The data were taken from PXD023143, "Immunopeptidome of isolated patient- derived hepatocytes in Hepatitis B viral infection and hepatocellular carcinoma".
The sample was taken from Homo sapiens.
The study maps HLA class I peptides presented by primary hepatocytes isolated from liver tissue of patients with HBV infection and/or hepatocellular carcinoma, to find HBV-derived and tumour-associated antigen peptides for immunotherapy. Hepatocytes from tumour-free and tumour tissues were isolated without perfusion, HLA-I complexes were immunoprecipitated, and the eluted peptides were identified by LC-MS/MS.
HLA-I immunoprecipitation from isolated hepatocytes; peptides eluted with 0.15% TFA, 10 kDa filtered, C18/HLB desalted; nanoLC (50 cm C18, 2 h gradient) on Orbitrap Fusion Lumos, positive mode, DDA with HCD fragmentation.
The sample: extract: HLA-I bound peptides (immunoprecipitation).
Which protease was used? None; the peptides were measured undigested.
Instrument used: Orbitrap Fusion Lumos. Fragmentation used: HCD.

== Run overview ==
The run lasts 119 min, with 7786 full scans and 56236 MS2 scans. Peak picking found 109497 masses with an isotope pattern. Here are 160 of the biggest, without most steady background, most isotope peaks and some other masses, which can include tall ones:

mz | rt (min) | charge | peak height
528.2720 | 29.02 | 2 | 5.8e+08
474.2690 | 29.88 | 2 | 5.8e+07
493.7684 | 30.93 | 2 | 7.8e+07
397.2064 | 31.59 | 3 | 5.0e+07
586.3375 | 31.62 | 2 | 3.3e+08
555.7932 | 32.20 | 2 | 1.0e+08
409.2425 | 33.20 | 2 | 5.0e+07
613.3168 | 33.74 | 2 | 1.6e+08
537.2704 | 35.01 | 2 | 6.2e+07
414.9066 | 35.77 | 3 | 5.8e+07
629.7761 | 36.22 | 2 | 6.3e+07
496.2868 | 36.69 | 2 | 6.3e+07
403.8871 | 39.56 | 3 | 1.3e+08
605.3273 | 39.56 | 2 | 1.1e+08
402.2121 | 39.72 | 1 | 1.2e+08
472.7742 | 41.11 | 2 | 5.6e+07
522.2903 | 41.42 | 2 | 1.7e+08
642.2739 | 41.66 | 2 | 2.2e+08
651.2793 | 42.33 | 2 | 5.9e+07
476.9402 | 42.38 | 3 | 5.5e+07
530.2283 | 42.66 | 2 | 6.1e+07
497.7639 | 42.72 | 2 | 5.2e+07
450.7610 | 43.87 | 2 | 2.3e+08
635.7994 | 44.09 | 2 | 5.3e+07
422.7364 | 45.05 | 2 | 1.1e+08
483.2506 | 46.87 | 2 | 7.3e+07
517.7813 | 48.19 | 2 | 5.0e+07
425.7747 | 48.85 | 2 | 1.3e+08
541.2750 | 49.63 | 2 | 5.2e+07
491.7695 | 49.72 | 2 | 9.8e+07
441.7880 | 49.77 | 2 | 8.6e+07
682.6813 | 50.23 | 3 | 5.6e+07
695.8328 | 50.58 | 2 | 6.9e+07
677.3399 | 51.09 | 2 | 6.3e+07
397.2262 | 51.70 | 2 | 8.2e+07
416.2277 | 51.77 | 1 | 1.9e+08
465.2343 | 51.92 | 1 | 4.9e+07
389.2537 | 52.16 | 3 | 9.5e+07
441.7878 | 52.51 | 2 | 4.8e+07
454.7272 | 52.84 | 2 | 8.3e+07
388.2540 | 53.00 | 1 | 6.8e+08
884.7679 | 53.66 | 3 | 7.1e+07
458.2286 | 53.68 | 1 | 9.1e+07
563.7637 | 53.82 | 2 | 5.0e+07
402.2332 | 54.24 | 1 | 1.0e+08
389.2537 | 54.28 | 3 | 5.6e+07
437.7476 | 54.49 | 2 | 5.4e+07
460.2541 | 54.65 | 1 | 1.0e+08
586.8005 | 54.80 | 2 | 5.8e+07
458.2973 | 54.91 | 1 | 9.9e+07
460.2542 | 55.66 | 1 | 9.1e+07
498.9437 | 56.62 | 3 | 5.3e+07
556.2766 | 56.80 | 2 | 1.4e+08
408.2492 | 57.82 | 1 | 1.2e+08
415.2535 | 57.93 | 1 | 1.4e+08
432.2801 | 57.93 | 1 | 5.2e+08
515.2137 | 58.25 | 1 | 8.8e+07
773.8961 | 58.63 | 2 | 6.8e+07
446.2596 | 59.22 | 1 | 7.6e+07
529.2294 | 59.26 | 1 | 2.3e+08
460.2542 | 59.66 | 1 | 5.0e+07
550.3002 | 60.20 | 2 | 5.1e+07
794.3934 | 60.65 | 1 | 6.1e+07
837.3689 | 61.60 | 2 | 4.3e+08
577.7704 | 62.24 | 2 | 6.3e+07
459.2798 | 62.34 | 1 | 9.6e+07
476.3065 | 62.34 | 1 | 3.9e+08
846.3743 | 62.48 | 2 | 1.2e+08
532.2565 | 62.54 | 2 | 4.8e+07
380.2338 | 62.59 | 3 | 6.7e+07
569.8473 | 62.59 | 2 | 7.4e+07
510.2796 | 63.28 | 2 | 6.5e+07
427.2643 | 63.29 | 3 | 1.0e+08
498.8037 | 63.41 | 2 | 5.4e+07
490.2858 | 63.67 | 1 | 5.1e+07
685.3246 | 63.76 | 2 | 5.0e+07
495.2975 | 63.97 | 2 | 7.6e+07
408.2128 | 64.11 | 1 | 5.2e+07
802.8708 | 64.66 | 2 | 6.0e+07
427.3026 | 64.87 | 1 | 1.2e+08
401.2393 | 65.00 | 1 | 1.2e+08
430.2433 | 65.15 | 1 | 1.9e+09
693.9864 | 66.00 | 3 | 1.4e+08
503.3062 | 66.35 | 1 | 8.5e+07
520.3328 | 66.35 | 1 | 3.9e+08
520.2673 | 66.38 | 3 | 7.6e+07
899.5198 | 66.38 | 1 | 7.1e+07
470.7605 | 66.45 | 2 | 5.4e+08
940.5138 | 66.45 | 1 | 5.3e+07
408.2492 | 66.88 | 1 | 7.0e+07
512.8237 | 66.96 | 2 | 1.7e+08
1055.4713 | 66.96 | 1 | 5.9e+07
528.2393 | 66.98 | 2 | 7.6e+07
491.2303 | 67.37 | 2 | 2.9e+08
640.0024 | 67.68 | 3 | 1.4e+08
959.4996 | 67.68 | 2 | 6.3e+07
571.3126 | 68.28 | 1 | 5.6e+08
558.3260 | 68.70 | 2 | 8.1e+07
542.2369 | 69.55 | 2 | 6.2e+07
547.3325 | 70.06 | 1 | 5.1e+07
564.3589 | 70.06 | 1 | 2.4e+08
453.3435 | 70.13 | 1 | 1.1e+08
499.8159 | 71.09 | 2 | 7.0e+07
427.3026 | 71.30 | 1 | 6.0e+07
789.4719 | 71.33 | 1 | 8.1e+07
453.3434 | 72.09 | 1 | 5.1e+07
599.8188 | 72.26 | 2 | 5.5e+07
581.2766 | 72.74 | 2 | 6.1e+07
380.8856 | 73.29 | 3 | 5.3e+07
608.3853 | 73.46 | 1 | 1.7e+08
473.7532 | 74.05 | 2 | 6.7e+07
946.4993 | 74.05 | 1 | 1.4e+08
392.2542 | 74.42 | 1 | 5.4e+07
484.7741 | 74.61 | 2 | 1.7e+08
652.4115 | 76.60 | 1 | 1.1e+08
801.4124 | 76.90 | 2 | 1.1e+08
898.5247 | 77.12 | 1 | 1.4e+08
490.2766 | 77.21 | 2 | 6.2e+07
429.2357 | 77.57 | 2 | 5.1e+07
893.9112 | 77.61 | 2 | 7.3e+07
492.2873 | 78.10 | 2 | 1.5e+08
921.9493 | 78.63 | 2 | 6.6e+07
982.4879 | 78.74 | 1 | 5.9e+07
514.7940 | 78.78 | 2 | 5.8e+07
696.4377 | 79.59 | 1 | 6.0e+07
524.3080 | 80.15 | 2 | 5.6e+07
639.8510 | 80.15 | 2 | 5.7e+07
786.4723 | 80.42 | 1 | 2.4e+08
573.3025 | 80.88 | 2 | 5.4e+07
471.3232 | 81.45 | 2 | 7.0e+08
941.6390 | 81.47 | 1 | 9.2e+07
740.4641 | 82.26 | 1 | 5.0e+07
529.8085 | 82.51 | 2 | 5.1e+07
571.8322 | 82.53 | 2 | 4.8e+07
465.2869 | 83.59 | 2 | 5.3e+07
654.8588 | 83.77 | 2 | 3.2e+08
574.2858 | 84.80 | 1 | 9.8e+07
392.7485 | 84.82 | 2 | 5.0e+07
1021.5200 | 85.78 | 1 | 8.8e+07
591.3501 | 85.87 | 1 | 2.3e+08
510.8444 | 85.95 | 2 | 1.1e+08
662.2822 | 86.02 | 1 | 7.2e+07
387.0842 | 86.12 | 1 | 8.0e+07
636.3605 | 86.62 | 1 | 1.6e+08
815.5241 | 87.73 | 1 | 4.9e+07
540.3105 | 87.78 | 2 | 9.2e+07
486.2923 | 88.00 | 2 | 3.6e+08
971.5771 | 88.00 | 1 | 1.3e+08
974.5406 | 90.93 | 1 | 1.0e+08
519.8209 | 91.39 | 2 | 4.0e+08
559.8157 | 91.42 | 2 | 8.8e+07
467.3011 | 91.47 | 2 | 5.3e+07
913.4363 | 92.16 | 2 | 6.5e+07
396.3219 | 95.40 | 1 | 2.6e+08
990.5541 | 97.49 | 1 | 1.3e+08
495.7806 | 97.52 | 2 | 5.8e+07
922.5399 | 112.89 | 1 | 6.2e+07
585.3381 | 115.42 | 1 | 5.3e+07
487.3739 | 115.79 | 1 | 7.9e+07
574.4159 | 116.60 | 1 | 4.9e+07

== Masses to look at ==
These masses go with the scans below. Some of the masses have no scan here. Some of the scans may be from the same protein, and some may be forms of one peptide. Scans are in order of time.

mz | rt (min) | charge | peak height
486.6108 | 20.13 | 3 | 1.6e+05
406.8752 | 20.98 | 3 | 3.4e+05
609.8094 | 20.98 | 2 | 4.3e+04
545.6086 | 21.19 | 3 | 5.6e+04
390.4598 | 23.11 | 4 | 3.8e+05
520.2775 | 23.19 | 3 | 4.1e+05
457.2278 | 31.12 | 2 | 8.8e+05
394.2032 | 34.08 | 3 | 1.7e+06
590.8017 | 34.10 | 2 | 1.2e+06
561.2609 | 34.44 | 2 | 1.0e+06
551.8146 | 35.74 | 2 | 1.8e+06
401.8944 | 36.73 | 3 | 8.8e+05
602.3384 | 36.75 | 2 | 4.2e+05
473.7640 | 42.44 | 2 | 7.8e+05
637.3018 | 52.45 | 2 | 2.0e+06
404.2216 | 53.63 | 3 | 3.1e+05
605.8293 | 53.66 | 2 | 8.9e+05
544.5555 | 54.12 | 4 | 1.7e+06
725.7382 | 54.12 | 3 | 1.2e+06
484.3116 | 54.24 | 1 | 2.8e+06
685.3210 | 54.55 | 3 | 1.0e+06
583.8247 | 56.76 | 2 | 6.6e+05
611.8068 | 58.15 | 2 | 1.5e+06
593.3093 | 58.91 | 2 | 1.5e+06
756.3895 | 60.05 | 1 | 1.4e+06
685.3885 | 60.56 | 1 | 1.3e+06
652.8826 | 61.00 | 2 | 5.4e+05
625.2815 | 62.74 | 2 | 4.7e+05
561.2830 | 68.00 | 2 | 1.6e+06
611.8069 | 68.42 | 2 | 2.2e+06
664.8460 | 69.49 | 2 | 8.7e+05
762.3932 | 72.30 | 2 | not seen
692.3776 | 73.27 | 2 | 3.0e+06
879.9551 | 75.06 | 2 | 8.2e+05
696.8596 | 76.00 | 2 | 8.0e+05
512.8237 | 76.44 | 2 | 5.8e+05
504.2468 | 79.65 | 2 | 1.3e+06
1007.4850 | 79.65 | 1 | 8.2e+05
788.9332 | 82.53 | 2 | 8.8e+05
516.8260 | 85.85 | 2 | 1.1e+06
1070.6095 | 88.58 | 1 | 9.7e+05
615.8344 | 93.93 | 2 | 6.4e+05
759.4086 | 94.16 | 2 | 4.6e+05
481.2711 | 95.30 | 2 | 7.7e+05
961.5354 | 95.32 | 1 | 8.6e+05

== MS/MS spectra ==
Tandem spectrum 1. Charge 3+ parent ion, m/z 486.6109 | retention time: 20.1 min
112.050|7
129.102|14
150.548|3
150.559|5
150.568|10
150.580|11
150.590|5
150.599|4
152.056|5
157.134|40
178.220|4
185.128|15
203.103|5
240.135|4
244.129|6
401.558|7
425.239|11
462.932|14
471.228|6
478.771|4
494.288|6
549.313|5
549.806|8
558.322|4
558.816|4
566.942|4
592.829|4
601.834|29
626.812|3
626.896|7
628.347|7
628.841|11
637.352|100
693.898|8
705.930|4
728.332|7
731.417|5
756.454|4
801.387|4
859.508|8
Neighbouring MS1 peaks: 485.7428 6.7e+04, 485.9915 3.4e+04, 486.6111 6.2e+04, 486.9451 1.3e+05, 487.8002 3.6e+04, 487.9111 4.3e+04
Peptide call: ALASQQKAARAQSK [99%]
From: 3-ketoacyl-CoA thiolase, peroxisomal (ACAA1, P09110)
What each peak is:
731.417: y7
859.508: y8
494.288: y9++
558.322: y10++
601.834: y11++
401.558: y11+++
637.352: y12++
425.239: y12+++
693.898: y13++
462.932: y13+++
185.128: b2
129.102: y1-H2O
549.313: y10-H2O++
549.806: y10-NH3++
592.829: y11-H2O++
628.347: y12-H2O++
628.841: y12-NH3++
157.134: a2

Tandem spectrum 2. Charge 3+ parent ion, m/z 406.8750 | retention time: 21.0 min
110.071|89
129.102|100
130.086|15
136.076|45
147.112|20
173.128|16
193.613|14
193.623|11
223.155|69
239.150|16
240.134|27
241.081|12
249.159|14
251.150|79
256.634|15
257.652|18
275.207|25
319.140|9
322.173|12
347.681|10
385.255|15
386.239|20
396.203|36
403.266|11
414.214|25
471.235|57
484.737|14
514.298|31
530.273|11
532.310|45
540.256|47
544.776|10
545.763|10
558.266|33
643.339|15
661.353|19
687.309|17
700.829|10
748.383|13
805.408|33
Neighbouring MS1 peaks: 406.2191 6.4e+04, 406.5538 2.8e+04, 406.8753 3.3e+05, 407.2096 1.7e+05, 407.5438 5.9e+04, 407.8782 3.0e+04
Peptide call: HLYGSEEQKK [99%]
From: Acyl-CoA dehydrogenase family member 11 (ACAD11, Q709F0)
What each peak is:
147.112: y1
275.207: y2
403.266: y3
532.310: y4
661.353: y5
748.383: y6
805.408: y7
484.737: y8++
251.150: b2
414.214: b3
471.235: b4
558.266: b5
687.309: b6
129.102: y1-H2O
130.086: y1-NH3
385.255: y3-H2O
386.239: y3-NH3
193.623: y3-NH3++
514.298: y4-H2O
257.652: y4-H2O++
643.339: y5-H2O
322.173: y5-H2O++
396.203: b3-H2O
540.256: b5-H2O
223.155: a2
530.273: a5
110.071: imm H
136.076: imm Y

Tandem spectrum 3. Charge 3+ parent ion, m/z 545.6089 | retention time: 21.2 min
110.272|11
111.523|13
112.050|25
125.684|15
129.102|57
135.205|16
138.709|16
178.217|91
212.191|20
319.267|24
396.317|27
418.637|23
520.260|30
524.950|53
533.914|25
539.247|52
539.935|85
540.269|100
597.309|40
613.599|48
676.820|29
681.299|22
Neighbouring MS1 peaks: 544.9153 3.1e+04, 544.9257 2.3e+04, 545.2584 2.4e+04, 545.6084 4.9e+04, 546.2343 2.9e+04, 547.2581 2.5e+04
Peptide call: no confident match

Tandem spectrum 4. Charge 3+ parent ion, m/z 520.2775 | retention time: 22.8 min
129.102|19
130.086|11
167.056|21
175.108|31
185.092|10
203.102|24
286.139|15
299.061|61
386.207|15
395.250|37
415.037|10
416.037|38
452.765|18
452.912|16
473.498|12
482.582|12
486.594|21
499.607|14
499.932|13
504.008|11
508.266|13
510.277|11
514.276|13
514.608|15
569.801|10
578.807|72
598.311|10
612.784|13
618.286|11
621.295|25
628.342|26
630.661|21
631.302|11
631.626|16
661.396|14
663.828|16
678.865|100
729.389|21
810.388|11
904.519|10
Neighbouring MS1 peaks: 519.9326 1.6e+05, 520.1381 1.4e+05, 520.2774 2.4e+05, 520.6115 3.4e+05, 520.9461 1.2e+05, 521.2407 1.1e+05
Peptide call: TTTVHDDKGTKRSI [99%]
From: 3-ketoacyl-CoA thiolase, peroxisomal (ACAA1, P09110)
What each peak is:
661.396: y6
395.250: y7++
904.519: y8
452.765: y8++
510.277: y9++
578.807: y10++
628.342: y11++
678.865: y12++
452.912: y12+++
729.389: y13++
486.594: y13+++
203.102: b2
569.801: y10-H2O++
185.092: b2-H2O
286.139: b3-H2O
175.108: a2
514.276: prec-H2O+++
514.608: prec-H2O+++ isotope

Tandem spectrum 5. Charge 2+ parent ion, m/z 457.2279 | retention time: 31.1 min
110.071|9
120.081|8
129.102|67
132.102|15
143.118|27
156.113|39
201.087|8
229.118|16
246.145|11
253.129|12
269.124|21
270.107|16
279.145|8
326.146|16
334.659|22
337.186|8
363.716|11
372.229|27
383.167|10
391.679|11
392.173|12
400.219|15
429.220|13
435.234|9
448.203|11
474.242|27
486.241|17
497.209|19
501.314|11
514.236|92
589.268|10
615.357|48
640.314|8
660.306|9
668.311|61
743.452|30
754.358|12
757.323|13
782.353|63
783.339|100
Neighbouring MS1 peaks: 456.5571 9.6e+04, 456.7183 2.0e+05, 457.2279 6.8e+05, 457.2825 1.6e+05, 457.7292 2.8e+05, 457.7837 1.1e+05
Peptide call: ADRGNPGNI [90%]
From: 3-ketoacyl-CoA thiolase, peroxisomal (ACAA1, P09110)
What each peak is:
132.102: y1
246.145: y2
400.219: y4
514.236: b5
668.311: b7
334.659: b7++
782.353: b8
391.679: b8++
229.118: y2-NH3
326.146: b3-NH3
383.167: b4-NH3
497.209: b5-NH3
486.241: a5
640.314: a7
754.358: a8
269.124: internal GNP

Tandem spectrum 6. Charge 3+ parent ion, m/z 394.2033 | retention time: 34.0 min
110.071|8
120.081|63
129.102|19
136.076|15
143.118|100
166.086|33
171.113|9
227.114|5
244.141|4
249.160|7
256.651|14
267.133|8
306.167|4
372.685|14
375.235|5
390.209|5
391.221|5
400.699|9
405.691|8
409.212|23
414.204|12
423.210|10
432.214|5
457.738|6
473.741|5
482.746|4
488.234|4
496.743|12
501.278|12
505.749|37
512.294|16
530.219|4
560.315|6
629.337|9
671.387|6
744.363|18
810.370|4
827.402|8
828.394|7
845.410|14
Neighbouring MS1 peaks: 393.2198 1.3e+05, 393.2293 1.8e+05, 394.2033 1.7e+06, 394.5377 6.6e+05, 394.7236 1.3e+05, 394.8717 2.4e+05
Peptide call: GISREKQDTF [90%]
From: 3-ketoacyl-CoA thiolase, peroxisomal (ACAA1, P09110)
What each peak is:
166.086: y1
267.133: y2
505.749: y8++
171.113: b2
671.387: b6
457.738: b8++
496.743: y8-H2O++
391.221: b7-H2O++
143.118: a2
244.141: internal SR
501.278: internal SREK
120.081: imm F

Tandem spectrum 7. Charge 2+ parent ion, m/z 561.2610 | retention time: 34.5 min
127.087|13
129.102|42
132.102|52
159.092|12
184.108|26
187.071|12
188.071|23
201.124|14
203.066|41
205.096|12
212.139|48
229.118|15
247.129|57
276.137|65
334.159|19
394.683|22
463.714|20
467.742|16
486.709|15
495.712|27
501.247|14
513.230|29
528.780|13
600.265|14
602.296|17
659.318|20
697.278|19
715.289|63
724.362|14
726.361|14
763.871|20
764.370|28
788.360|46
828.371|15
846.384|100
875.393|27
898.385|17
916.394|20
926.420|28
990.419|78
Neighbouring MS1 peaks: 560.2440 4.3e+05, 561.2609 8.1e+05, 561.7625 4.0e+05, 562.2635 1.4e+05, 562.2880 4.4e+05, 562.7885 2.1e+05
Peptide call: M[Oxidation]KPGATGESDL [99%]
From: Acyl-CoA dehydrogenase family member 11 (ACAD11, Q709F0)
What each peak is:
132.102: y1
247.129: y2
334.159: y3
846.384: y9
276.137: b2
501.247: b5
602.296: b6
659.318: b7
788.360: b8
394.683: b8++
875.393: b9
990.419: b10
495.712: b10++
229.118: y2-H2O
828.371: y9-H2O
212.139: b2-CH4SO
724.362: b8-CH4SO
926.420: b10-CH4SO
486.709: b10-H2O++
187.071: internal GE
203.066: internal SD
513.230: internal PGATGE

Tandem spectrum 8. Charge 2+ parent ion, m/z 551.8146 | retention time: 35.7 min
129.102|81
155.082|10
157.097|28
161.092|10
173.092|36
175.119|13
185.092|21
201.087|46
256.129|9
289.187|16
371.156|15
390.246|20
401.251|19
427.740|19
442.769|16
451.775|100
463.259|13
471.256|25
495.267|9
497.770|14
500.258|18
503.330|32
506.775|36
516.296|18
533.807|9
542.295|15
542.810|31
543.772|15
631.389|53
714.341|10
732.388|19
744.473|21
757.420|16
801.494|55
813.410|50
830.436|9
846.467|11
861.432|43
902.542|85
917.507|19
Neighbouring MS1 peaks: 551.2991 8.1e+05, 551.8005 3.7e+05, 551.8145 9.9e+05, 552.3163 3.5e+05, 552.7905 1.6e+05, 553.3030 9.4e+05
Peptide call: AETGLQLSKR [99%]
From: Acyl-CoA dehydrogenase family member 11 (ACAD11, Q709F0)
What each peak is:
175.119: y1
390.246: y3
503.330: y4
631.389: y5
744.473: y6
801.494: y7
401.251: y7++
902.542: y8
451.775: y8++
516.296: y9++
201.087: b2
442.769: y8-H2O++
173.092: a2
542.810: prec-H2O++
Likely interfering peptide: SPADKTNVKAA (2+), giving y2 161.092, b2 185.092, b3 256.129, y3 289.187, b4 371.156, b7 714.341, b8 813.410, y8 846.467, y9 917.507

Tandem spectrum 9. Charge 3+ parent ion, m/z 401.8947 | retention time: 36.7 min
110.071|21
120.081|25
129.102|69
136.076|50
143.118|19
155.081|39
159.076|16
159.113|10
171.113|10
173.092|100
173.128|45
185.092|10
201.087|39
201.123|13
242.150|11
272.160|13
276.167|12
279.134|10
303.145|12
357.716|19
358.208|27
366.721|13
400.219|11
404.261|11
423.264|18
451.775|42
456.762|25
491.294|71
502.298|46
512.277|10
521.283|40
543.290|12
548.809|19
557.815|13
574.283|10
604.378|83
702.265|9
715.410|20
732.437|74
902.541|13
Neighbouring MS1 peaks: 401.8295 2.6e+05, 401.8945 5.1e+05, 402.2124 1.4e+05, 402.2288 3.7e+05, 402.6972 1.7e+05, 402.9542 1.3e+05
Compared with scan 8, this peptide measures about 101.05 Da heavier. Shared peaks include scan 8's b2. Moved by the same mass: that scan's y1 to 276.167 (y2 here), y3 to 491.294 (y4 here), y4 to 604.378 (y5 here), y5 to 732.437 (y6 here), y7 to 902.541 (y8 here).
Peptide call: AETGLQLSKRT [99%]
From: Acyl-CoA dehydrogenase family member 11 (ACAD11, Q709F0)
What each peak is:
276.167: y2
404.261: y3
491.294: y4
604.378: y5
732.437: y6
366.721: y6++
423.264: y7++
902.541: y8
451.775: y8++
502.298: y9++
201.087: b2
715.410: y6-NH3
357.716: y6-H2O++
358.208: y6-NH3++
557.815: y10-H2O++
173.092: a2
143.118: internal GL-CO
159.076: internal TG
171.113: internal GL
173.128: internal LS-CO
201.123: internal LS
242.150: internal LQ
272.160: internal TGL
400.219: internal TGLQ

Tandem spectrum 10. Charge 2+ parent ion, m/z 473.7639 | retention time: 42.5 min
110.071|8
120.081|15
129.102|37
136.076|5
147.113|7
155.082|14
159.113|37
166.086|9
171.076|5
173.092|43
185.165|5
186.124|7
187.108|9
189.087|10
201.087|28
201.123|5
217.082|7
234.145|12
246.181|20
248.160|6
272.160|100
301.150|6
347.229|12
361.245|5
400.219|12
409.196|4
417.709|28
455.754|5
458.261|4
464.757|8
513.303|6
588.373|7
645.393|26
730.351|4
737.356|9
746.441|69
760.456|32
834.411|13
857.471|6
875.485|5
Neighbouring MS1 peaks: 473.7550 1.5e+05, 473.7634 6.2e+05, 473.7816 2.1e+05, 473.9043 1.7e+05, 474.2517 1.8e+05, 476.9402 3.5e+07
Against scan 8, this peptide measures about 156.10 Da lighter. Shared peaks include scan 8's b2. Shifted by that mass: that scan's y3 to 234.145 (y2 here), y4 to 347.229 (y3 here), y6 to 588.373 (y5 here), y7 to 645.393 (y6 here), y8 to 746.441 (y7 here).
Peptide call: AETGLQLSK [99%]
From: Acyl-CoA dehydrogenase family member 11 (ACAD11, Q709F0)
What each peak is:
147.113: y1
234.145: y2
347.229: y3
588.373: y5
645.393: y6
746.441: y7
875.485: y8
201.087: b2
129.102: y1-H2O
458.261: y4-NH3
857.471: y8-H2O
173.092: a2
464.757: prec-H2O++
272.160: internal TGL
400.219: internal TGLQ

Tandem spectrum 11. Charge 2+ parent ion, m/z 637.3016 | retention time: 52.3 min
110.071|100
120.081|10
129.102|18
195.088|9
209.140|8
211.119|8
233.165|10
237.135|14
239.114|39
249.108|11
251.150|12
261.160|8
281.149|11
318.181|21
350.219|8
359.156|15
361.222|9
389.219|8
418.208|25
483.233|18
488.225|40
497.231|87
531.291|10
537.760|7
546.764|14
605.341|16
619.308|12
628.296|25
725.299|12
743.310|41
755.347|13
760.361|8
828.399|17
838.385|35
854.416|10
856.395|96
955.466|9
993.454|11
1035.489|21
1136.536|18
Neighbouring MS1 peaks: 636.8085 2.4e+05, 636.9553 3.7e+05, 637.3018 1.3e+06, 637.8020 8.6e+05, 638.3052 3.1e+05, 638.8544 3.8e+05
Peptide call: HTFQNDIHVY [99%]
From: Delta(24)-sterol reductase (DHCR24, Q15392)
What each peak is:
281.149: y2
418.208: y3
531.291: y4
760.361: y6
1035.489: y8
1136.536: y9
239.114: b2
743.310: b6
856.395: b7
993.454: b8
497.231: b8++
546.764: b9++
725.299: b6-H2O
838.385: b7-H2O
488.225: b8-H2O++
537.760: b9-H2O++
211.119: a2
828.399: a7
209.140: internal HV-CO
237.135: internal HV
251.150: internal IH
350.219: internal IHV
110.071: imm H
120.081: imm F

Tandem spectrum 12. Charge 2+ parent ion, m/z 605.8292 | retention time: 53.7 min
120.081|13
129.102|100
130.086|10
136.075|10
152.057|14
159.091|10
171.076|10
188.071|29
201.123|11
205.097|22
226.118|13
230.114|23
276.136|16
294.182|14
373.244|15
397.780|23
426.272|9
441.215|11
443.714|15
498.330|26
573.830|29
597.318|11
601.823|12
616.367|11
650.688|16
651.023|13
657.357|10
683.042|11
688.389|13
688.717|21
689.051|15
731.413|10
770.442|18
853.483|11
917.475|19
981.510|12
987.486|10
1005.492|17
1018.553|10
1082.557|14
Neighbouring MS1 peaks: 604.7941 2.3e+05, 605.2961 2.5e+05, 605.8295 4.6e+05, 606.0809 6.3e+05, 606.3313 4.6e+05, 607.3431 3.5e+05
Peptide call: KTLDQAIM[Oxidation]KF [99%]
From: DNA repair protein RAD50 (RAD50, Q92878)
What each peak is:
294.182: y2
441.215: y3
981.510: y8
1082.557: y9
657.357: b6
770.442: b7
917.475: b8
1018.553: y9-CH4SO
853.483: b8-CH4SO
573.830: prec-CH4SO++
597.318: prec-NH3++
120.081: imm F

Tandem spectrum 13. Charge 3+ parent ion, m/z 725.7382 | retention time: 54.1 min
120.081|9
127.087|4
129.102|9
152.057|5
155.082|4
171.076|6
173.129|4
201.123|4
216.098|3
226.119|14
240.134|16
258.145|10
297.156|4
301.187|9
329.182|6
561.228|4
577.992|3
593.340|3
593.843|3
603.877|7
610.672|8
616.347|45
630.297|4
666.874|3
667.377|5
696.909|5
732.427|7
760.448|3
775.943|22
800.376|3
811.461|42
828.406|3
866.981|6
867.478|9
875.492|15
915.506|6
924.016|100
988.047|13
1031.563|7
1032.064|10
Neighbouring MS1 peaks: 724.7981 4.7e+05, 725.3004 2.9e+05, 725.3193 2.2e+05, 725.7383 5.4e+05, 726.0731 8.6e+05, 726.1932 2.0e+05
Peptide call: LSGAPQASAADVVVVHGRRTAI [90%]
From: 3-ketoacyl-CoA thiolase, peroxisomal (ACAA1, P09110)
What each peak is:
603.877: y11++
696.909: y13++
732.427: y14++
775.943: y15++
811.461: y16++
875.492: y17++
924.016: y18++
988.047: y20++
1031.563: y21++
201.123: b2
258.145: b3
329.182: b4
866.981: y17-NH3++
915.506: y18-NH3++
240.134: b3-H2O
173.129: a2
301.187: a4
216.098: internal SGA
226.119: internal PQ
297.156: internal APQ
867.478: y17-NH3++ isotope
1032.064: y21++ isotope

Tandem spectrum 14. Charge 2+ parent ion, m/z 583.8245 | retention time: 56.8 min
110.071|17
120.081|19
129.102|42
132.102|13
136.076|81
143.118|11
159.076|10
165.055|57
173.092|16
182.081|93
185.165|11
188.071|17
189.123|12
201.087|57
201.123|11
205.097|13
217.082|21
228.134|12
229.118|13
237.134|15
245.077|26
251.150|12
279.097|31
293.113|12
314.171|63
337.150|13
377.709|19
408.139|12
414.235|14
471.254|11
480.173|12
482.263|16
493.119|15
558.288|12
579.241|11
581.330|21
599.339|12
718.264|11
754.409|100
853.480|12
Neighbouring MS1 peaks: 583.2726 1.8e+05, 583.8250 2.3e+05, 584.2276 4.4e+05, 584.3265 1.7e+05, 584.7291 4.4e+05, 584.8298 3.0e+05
Peptide call: AEIVPVTTTVH [90%]
From: 3-ketoacyl-CoA thiolase, peroxisomal (ACAA1, P09110)
What each peak is:
558.288: y5
754.409: y7
377.709: y7++
853.480: y8
201.087: b2
314.171: b3
237.134: y2-H2O
173.092: a2
599.339: internal PVTTTV
110.071: imm H

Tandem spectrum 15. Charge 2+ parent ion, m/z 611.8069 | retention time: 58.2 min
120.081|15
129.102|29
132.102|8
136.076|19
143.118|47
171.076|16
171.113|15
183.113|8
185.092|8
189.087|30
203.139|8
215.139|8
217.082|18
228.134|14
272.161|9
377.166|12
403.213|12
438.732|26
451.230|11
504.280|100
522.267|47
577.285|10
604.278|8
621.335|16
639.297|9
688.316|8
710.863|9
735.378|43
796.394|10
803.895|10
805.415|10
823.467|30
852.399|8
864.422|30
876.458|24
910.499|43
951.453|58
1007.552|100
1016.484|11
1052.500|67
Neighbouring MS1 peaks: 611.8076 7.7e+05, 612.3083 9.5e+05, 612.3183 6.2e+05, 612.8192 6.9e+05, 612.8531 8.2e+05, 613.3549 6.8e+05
Peptide call: GITSENVAERF [99%]
From: 3-ketoacyl-CoA thiolase, peroxisomal (ACAA1, P09110)
What each peak is:
451.230: y3
522.267: y4
621.335: y5
735.378: y6
864.422: y7
951.453: y8
1052.500: y9
171.113: b2
272.161: b3
143.118: a2
120.081: imm F

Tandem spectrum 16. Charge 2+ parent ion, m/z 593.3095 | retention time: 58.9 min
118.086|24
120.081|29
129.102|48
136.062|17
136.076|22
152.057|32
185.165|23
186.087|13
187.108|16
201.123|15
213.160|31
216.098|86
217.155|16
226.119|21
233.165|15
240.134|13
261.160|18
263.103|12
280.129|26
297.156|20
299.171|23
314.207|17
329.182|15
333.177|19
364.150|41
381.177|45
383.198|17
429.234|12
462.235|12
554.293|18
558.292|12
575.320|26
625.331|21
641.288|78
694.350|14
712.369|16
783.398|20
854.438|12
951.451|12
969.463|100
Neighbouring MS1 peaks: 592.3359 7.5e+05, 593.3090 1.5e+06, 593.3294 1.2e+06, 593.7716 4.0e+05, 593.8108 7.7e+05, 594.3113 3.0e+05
Peptide call: LSGAPQASAADVV [99%]
From: 3-ketoacyl-CoA thiolase, peroxisomal (ACAA1, P09110)
What each peak is:
118.086: y1
217.155: y2
201.123: b2
329.182: b4
554.293: b6
625.331: b7
712.369: b8
783.398: b9
854.438: b10
969.463: b11
240.134: b3-H2O
694.350: b8-H2O
951.451: b11-H2O
216.098: internal SGA
226.119: internal GAP
297.156: internal APQ

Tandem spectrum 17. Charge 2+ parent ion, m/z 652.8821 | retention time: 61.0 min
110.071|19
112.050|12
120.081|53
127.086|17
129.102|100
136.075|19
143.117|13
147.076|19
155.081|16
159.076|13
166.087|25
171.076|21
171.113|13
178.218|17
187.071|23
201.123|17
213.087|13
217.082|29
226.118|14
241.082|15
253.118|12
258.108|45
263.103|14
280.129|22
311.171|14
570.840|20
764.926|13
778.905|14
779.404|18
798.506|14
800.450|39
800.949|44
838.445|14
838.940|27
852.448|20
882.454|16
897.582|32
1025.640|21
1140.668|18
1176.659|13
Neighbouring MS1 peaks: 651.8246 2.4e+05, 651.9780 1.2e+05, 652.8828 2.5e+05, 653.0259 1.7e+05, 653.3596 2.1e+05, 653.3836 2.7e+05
Peptide call: KTLVKEVVQNF [99%]
From: Coactosin-like protein (COTL1, Q14019)
What each peak is:
166.087: y1
280.129: y2
1176.659: y10
798.506: b7
897.582: b8
1025.640: b9
263.103: y2-NH3
120.081: imm F

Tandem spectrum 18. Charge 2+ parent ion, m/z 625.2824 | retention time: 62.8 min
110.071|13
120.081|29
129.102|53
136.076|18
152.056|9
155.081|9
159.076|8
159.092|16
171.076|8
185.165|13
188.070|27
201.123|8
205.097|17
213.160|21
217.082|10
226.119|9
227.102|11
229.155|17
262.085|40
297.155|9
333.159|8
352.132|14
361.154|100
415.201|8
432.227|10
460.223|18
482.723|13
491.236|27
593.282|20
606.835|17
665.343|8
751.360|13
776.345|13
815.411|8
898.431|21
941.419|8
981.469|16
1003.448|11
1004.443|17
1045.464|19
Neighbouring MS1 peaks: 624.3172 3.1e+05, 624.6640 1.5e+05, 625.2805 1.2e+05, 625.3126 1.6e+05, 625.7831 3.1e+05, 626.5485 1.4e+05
Peptide call: KSKDYEFM[Oxidation]W [90%]
From: Creatine kinase B-type (CKB, P12277)
What each peak is:
205.097: y1
352.132: y2
751.360: b6
898.431: b7
1045.464: b8
981.469: b8-CH4SO
593.282: prec-CH4SO++
120.081: imm F
136.076: imm Y
159.092: imm W

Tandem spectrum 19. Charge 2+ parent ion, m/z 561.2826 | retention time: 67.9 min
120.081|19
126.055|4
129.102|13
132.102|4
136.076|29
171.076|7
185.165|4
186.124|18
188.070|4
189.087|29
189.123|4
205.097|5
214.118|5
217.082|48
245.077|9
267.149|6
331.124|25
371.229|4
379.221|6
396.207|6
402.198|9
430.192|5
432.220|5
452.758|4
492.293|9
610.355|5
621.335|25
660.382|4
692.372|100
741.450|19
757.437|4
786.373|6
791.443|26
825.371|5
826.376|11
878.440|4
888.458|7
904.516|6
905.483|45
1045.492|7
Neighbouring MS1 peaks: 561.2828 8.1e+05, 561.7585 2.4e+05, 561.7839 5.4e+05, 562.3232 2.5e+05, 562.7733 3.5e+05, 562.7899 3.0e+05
Peptide call: SENVAERFGI [99%]
From: 3-ketoacyl-CoA thiolase, peroxisomal (ACAA1, P09110)
What each peak is:
132.102: y1
189.123: y2
492.293: y4
621.335: y5
692.372: y6
791.443: y7
905.483: y8
217.082: b2
331.124: b3
430.192: b4
786.373: b7
888.458: y8-NH3
189.087: a2
402.198: a4
186.124: internal NV-CO
205.097: internal FG
214.118: internal NV
120.081: imm F

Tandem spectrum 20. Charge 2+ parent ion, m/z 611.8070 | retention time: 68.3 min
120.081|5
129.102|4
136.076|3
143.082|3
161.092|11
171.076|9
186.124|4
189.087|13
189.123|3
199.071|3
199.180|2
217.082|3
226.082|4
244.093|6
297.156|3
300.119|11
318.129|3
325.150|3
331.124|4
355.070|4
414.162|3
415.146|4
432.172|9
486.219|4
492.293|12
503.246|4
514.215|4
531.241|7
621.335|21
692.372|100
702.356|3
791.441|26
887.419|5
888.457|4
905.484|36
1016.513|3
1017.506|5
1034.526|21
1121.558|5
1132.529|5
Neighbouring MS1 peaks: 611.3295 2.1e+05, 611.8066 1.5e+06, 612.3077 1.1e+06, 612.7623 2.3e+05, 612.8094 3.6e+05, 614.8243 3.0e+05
Relative to scan 19, this peptide measures about 101.05 Da heavier. Shared peaks include scan 19's y2, y4, y5, y6, y7 and y8. Moved by the same mass: that scan's b2 to 318.129 (b3 here), b3 to 432.172 (b4 here), b4 to 531.241 (b5 here), b7 to 887.419 (b8 here).
Peptide call: TSENVAERFGI [99%]
From: 3-ketoacyl-CoA thiolase, peroxisomal (ACAA1, P09110)
What each peak is:
189.123: y2
492.293: y4
621.335: y5
692.372: y6
791.441: y7
905.484: y8
1034.526: y9
1121.558: y10
189.087: b2
318.129: b3
432.172: b4
531.241: b5
887.419: b8
888.457: y8-NH3
1016.513: y9-H2O
1017.506: y9-NH3
171.076: b2-H2O
300.119: b3-H2O
414.162: b4-H2O
415.146: b4-NH3
514.215: b5-NH3
161.092: a2
503.246: a5
199.071: internal SE-H2O
217.082: internal SE
226.082: internal EN-H2O
244.093: internal EN
331.124: internal SEN
120.081: imm F

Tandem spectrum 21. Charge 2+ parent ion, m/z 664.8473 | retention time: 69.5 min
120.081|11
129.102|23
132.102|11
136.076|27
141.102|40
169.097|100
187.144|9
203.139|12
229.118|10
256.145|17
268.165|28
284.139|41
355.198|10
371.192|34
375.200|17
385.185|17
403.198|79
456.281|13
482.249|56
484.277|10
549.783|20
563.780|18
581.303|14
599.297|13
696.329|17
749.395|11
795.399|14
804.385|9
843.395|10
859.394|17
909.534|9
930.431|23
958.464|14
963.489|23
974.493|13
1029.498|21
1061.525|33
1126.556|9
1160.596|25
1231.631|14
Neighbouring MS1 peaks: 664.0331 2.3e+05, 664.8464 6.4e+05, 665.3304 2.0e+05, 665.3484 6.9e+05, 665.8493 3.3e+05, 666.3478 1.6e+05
Peptide call: PAVSGLSHVDYAL [99%]
From: Acyl-CoA dehydrogenase family member 11 (ACAD11, Q709F0)
What each peak is:
132.102: y1
203.139: y2
804.385: y7
974.493: y9
1061.525: y10
1160.596: y11
1231.631: y12
169.097: b2
268.165: b3
355.198: b4
749.395: b8
375.200: b8++
963.489: b10
482.249: b10++
1126.556: b11
563.780: b11++
599.297: b12++
141.102: a2
136.076: imm Y

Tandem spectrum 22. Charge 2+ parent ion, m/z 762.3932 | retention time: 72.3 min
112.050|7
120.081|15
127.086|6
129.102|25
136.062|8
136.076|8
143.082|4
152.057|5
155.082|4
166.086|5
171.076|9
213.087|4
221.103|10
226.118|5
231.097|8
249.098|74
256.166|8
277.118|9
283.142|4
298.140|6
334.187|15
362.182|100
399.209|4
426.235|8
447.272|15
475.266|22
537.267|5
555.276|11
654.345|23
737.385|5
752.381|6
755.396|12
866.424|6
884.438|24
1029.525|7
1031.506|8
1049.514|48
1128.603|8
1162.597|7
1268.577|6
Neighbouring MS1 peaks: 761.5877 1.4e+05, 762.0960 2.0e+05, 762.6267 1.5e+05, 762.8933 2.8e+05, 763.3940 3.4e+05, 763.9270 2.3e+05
Peptide call: [Gln->pyro-Glu]-QHILPAEKEVTEF [99%]
From: Acyl-CoA dehydrogenase family member 11 (ACAD11, Q709F0)
What each peak is:
166.086: y1
752.381: y6
1049.514: y9
1162.597: y10
249.098: b2
362.182: b3
475.266: b4
1128.603: b10
277.118: y2-H2O
1031.506: y9-H2O
221.103: a2
334.187: a3
447.272: a4
213.087: internal TE-H2O
231.097: internal TE
298.140: internal PAE
426.235: internal PAEK
555.276: internal PAEKE
654.345: internal PAEKEV
120.081: imm F

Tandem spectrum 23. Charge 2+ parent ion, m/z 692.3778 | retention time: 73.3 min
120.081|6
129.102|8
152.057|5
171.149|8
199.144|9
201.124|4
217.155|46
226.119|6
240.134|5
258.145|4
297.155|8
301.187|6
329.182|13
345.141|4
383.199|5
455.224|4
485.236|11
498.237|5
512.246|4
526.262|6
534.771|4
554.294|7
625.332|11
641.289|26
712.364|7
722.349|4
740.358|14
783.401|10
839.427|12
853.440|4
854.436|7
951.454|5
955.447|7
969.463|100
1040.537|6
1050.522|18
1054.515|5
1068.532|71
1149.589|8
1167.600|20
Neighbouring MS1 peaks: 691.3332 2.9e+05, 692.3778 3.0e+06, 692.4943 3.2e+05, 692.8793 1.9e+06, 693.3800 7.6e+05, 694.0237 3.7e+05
Compared with scan 16, the neutral mass is about 198.14 Da heavier. Recurring here: that scan's b4, b6, b7, b8, b9, b10, b11 and y2.
Peptide call: LSGAPQASAADVVVV [99%]
From: 3-ketoacyl-CoA thiolase, peroxisomal (ACAA1, P09110)
What each peak is:
217.155: y2
201.124: b2
258.145: b3
329.182: b4
554.294: b6
625.332: b7
712.364: b8
783.401: b9
854.436: b10
969.463: b11
1068.532: b12
1167.600: b13
199.144: y2-H2O
240.134: b3-H2O
951.454: b11-H2O
1050.522: b12-H2O
1149.589: b13-H2O
301.187: a4
1040.537: a12
226.119: internal PQ
297.155: internal APQ
345.141: internal SAAD
455.224: internal PQASA
526.262: internal PQASAA

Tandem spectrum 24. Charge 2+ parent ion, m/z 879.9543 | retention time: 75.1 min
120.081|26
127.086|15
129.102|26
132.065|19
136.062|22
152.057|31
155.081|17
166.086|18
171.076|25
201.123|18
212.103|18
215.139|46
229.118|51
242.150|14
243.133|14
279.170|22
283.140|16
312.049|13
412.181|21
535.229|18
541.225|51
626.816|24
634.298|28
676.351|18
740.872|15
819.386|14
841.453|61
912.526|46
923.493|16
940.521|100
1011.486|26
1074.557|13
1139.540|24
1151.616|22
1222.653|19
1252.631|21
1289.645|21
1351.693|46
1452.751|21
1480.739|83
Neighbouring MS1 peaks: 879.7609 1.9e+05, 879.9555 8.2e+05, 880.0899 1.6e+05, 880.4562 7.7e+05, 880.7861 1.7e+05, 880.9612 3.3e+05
Peptide call: VELQNTRVPNAEEIF [99%]
From: Threonine--tRNA ligase, mitochondrial (TARS2, Q9BW92)
What each peak is:
166.086: y1
279.170: y2
819.386: y7
1074.557: y9
1289.645: y11
229.118: b2
841.453: b7
940.521: b8
1151.616: b10
1222.653: b11
1351.693: b12
676.351: b12++
1480.739: b13
740.872: b13++
923.493: b8-NH3
201.123: a2
912.526: a8
1452.751: a13
212.103: internal PN
215.139: internal EL-CO
242.150: internal LQ
243.133: internal EL
283.140: internal PNA
412.181: internal PNAE
541.225: internal PNAEE
120.081: imm F

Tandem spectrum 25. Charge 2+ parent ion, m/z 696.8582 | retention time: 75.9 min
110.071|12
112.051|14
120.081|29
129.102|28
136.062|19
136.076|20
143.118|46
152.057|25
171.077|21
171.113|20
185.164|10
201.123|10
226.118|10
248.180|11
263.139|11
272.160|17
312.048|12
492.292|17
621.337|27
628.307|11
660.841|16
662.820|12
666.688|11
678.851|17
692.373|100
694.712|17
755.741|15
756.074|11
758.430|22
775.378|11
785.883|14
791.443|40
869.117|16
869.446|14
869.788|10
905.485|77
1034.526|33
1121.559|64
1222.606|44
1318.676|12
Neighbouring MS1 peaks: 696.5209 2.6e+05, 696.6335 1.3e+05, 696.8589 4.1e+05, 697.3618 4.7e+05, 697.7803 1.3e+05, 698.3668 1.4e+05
Relative to scan 20, the neutral mass is about 170.10 Da heavier. Shared peaks include scan 20's y4, y5, y6, y7, y8, y9 and y10.
Peptide call: GITSENVAERFGI [99%]
From: 3-ketoacyl-CoA thiolase, peroxisomal (ACAA1, P09110)
What each peak is:
492.292: y4
621.337: y5
692.373: y6
791.443: y7
905.485: y8
1034.526: y9
1121.559: y10
1222.606: y11
171.113: b2
272.160: b3
1318.676: y12-NH3
143.118: a2
120.081: imm F

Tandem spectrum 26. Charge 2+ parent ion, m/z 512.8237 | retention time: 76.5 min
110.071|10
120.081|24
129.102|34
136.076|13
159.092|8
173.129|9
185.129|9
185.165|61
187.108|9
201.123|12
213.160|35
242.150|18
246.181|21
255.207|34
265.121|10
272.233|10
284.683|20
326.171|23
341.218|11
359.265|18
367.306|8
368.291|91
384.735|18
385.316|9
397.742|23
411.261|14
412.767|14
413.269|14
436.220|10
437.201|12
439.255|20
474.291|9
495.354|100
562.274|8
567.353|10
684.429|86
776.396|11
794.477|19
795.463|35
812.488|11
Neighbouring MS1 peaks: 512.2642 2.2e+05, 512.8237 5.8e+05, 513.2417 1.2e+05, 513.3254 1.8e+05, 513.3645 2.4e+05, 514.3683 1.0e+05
Peptide call: VLQPLDIKV [99%]
From: D-amino-acid oxidase (DAO, P14920)
What each peak is:
246.181: y2
359.265: y3
474.291: y4
684.429: y6
812.488: y7
213.160: b2
341.218: b3
794.477: y7-H2O
795.463: y7-NH3
397.742: y7-H2O++
185.165: a2
326.171: internal PLD
439.255: internal PLDI
567.353: internal PLDIK

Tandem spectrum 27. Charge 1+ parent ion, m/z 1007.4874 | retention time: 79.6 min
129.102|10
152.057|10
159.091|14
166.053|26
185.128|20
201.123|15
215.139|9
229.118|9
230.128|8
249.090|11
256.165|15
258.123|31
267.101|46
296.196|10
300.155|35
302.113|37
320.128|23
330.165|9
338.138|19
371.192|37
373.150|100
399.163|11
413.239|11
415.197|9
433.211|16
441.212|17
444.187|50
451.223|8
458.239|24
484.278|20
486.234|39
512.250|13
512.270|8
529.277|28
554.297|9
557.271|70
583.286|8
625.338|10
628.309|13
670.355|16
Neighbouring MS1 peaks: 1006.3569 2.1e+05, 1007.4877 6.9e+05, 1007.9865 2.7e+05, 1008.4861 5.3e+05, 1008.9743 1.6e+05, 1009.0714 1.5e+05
Peptide call: AWDIAIATM[Oxidation] [99%]
From: Peptidyl-prolyl cis-trans isomerase FKBP4 (FKBP4, Q02790)
What each peak is:
166.053: y1
267.101: y2
338.138: y3
451.223: y4
258.123: b2
373.150: b3
486.234: b4
557.271: b5
670.355: b6
249.090: y2-H2O
320.128: y3-H2O
433.211: y4-H2O
230.128: a2
458.239: a4
529.277: a5
185.128: internal IA
201.123: internal DI-CO
229.118: internal DI
256.165: internal AIA
300.155: internal DIA
302.113: internal WD
413.239: internal DIAI
415.197: internal WDI
159.091: imm W

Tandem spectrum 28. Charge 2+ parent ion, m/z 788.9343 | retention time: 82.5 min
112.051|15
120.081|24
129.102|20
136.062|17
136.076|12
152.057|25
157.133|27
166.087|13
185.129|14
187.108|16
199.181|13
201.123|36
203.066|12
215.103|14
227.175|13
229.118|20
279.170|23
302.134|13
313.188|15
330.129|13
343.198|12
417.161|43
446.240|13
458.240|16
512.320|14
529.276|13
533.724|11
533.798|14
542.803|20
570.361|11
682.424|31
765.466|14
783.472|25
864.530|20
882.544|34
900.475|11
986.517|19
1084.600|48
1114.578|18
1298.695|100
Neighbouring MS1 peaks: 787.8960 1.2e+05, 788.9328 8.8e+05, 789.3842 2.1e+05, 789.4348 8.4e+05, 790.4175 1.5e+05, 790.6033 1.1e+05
Peptide call: ALQKAGLTVSDVDIF [99%]
From: 3-ketoacyl-CoA thiolase, peroxisomal (ACAA1, P09110)
What each peak is:
166.087: y1
279.170: y2
185.129: b2
313.188: b3
512.320: b5
682.424: b7
783.472: b8
882.544: b9
1084.600: b11
542.803: b11++
1298.695: b13
765.466: b8-H2O
864.530: b9-H2O
533.798: b11-H2O++
157.133: a2
187.108: internal VS
201.123: internal TV
203.066: internal SD
215.103: internal DV
229.118: internal DI
302.134: internal VSD
330.129: internal DVD
343.198: internal AGLT
417.161: internal SDVD
120.081: imm F

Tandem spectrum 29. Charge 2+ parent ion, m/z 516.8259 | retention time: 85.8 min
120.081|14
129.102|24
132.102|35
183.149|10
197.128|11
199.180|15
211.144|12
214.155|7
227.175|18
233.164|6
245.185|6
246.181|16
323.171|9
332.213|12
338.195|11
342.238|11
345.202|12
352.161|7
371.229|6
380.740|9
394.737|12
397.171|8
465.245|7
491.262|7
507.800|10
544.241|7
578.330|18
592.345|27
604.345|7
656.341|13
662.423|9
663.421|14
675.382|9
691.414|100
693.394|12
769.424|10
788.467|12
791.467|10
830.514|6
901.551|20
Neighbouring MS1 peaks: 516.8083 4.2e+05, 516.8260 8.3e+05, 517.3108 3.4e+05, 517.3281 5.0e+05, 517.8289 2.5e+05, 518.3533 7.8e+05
Peptide call: ILIHDVPLL [99%]
From: Inhibitor of nuclear factor kappa-B kinase subunit alpha (CHUK, O15111)
What each peak is:
132.102: y1
245.185: y2
342.238: y3
693.394: y6
227.175: b2
592.345: b5
691.414: b6
788.467: b7
394.737: b7++
901.551: b8
675.382: y6-H2O
338.195: y6-H2O++
199.180: a2
663.421: a6
183.149: internal PL-CO
197.128: internal VP
211.144: internal PL
352.161: internal HDV
465.245: internal IHDV

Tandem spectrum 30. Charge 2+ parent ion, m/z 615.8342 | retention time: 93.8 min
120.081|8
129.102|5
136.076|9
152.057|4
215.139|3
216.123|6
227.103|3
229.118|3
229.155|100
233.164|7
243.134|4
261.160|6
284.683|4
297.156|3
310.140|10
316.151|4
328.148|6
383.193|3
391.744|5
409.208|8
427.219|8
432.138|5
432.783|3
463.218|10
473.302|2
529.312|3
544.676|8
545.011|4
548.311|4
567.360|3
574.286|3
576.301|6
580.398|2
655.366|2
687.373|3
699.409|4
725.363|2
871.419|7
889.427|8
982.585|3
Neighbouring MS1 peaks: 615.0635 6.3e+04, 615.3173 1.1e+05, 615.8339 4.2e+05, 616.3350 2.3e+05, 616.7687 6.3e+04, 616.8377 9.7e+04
Peptide call: FLSDIPETVPL [90%]
From: 3-ketoacyl-CoA thiolase, peroxisomal (ACAA1, P09110)
What each peak is:
229.155: y2
655.366: y6
261.160: b2
463.218: b4
576.301: b5
233.164: a2
548.311: a5
227.103: internal PE
229.118: internal DI
310.140: internal PET-H2O
316.151: internal LSD
328.148: internal PET
427.219: internal PETV
120.081: imm F

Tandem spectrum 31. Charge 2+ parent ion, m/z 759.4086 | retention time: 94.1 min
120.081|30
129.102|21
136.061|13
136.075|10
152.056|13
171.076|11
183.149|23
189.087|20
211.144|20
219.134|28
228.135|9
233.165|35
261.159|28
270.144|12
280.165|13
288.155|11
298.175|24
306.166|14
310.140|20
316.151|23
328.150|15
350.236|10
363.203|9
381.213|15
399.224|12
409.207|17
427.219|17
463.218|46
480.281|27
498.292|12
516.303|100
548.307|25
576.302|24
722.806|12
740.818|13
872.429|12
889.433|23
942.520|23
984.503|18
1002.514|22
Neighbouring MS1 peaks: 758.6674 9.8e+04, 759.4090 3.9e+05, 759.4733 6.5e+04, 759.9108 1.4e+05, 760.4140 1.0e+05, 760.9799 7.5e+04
Against scan 30, the neutral mass is about 287.15 Da heavier. Recurring here: that scan's b2, b4 and b5. Moved by the same mass: that scan's y2 to 516.303 (y5 here), y6 to 942.520 (y9 here).
Peptide call: FLSDIPETVPLSTV [90%]
From: 3-ketoacyl-CoA thiolase, peroxisomal (ACAA1, P09110)
What each peak is:
219.134: y2
306.166: y3
516.303: y5
942.520: y9
261.159: b2
463.218: b4
576.302: b5
1002.514: b9
288.155: y3-H2O
498.292: y5-H2O
984.503: b9-H2O
233.165: a2
548.307: a5
171.076: internal ST-H2O
183.149: internal IP-CO
189.087: internal ST
211.144: internal IP
280.165: internal TVP-H2O
298.175: internal TVP
310.140: internal PET-H2O
316.151: internal LSD
328.150: internal PET
399.224: internal PLST
427.219: internal PETV
120.081: imm F

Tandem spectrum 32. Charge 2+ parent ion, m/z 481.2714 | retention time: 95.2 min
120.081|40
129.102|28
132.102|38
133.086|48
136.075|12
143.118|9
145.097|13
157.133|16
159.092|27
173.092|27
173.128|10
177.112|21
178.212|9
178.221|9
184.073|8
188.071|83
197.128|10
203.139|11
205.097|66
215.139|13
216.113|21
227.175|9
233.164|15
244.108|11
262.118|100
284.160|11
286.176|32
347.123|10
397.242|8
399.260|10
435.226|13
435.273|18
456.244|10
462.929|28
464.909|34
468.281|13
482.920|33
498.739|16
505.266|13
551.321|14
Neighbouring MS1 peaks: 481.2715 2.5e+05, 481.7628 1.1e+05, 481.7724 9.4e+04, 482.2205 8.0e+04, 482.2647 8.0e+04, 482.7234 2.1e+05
Peptide call: TALLTSIGW [90%]
From: Delta(24)-sterol reductase (DHCR24, Q15392)
What each peak is:
205.097: y1
262.118: y2
173.092: b2
286.176: b3
399.260: b4
244.108: y2-H2O
145.097: a2
159.092: imm W

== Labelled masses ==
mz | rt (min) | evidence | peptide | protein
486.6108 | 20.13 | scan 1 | ALASQQKAARAQSK | ACAA1
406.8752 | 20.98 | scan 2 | HLYGSEEQKK | ACAD11
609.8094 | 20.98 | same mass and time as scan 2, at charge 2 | HLYGSEEQKK | ACAD11
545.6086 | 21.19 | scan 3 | unlabelled | -
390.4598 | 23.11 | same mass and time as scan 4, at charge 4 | TTTVHDDKGTKRSI | ACAA1
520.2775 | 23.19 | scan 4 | TTTVHDDKGTKRSI | ACAA1
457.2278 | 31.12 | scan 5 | ADRGNPGNI | ACAA1
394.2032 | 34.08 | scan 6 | GISREKQDTF | ACAA1
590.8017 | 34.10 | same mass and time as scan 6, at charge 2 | GISREKQDTF | ACAA1
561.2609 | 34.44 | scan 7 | M[Oxidation]KPGATGESDL | ACAD11
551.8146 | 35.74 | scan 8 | AETGLQLSKR | ACAD11
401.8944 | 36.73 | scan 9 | AETGLQLSKRT | ACAD11
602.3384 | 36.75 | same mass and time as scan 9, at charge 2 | AETGLQLSKRT | ACAD11
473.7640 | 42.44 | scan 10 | AETGLQLSK | ACAD11
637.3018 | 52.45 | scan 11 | HTFQNDIHVY | DHCR24
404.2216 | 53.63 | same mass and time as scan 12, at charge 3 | KTLDQAIM[Oxidation]KF | RAD50
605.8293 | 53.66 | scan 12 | KTLDQAIM[Oxidation]KF | RAD50
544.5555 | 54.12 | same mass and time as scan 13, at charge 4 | LSGAPQASAADVVVVHGRRTAI | ACAA1
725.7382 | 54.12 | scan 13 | LSGAPQASAADVVVVHGRRTAI | ACAA1
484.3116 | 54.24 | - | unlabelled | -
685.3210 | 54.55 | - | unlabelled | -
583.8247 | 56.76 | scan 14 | AEIVPVTTTVH | ACAA1
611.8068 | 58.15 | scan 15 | GITSENVAERF | ACAA1
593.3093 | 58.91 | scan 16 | LSGAPQASAADVV | ACAA1
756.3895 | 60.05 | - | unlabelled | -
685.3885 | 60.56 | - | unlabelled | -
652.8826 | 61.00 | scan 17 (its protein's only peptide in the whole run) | KTLVKEVVQNF | COTL1 (rests on one peptide)
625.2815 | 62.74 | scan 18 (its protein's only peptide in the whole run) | KSKDYEFM[Oxidation]W | CKB (rests on one peptide)
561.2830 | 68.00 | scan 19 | SENVAERFGI | ACAA1
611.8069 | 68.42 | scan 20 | TSENVAERFGI | ACAA1
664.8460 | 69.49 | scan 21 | PAVSGLSHVDYAL | ACAD11
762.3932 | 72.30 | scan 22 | [Gln->pyro-Glu]-QHILPAEKEVTEF | ACAD11
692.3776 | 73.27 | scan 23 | LSGAPQASAADVVVV | ACAA1
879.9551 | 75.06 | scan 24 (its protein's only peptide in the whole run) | VELQNTRVPNAEEIF | TARS2 (rests on one peptide)
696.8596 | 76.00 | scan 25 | GITSENVAERFGI | ACAA1
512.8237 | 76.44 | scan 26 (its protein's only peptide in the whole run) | VLQPLDIKV | DAO (rests on one peptide)
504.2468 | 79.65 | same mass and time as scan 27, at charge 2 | AWDIAIATM[Oxidation] | FKBP4
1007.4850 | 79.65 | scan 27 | AWDIAIATM[Oxidation] | FKBP4
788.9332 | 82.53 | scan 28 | ALQKAGLTVSDVDIF | ACAA1
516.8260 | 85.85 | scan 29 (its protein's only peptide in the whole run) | ILIHDVPLL | CHUK (rests on one peptide)
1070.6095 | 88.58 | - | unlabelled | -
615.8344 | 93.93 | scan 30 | FLSDIPETVPL | ACAA1
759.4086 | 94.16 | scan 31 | FLSDIPETVPLSTV | ACAA1
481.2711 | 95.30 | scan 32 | TALLTSIGW | DHCR24
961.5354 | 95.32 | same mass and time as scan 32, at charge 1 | TALLTSIGW | DHCR24

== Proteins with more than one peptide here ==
- Scans 1, 4, 5, 6, 13, 14, 15, 16, 19, 20, 23, 25, 28, 30 and 31: 15 peptides of 3-ketoacyl-CoA thiolase, peroxisomal (ACAA1, P09110). These scans cover residues 27-48, 106-119, 156-164, 182-216, 221-240 and 328-342 of its 424 residues.
- Scans 2, 7, 8, 9, 10, 21 and 22: 7 peptides of Acyl-CoA dehydrogenase family member 11 (ACAD11, Q709F0). These scans cover residues 1-11, 348-358, 392-404, 439-451 and 480-489 of its 780 residues.
- Scans 11 and 32: 2 peptides of Delta(24)-sterol reductase (DHCR24, Q15392). These scans cover residues 143-151 and 399-408 of its 516 residues.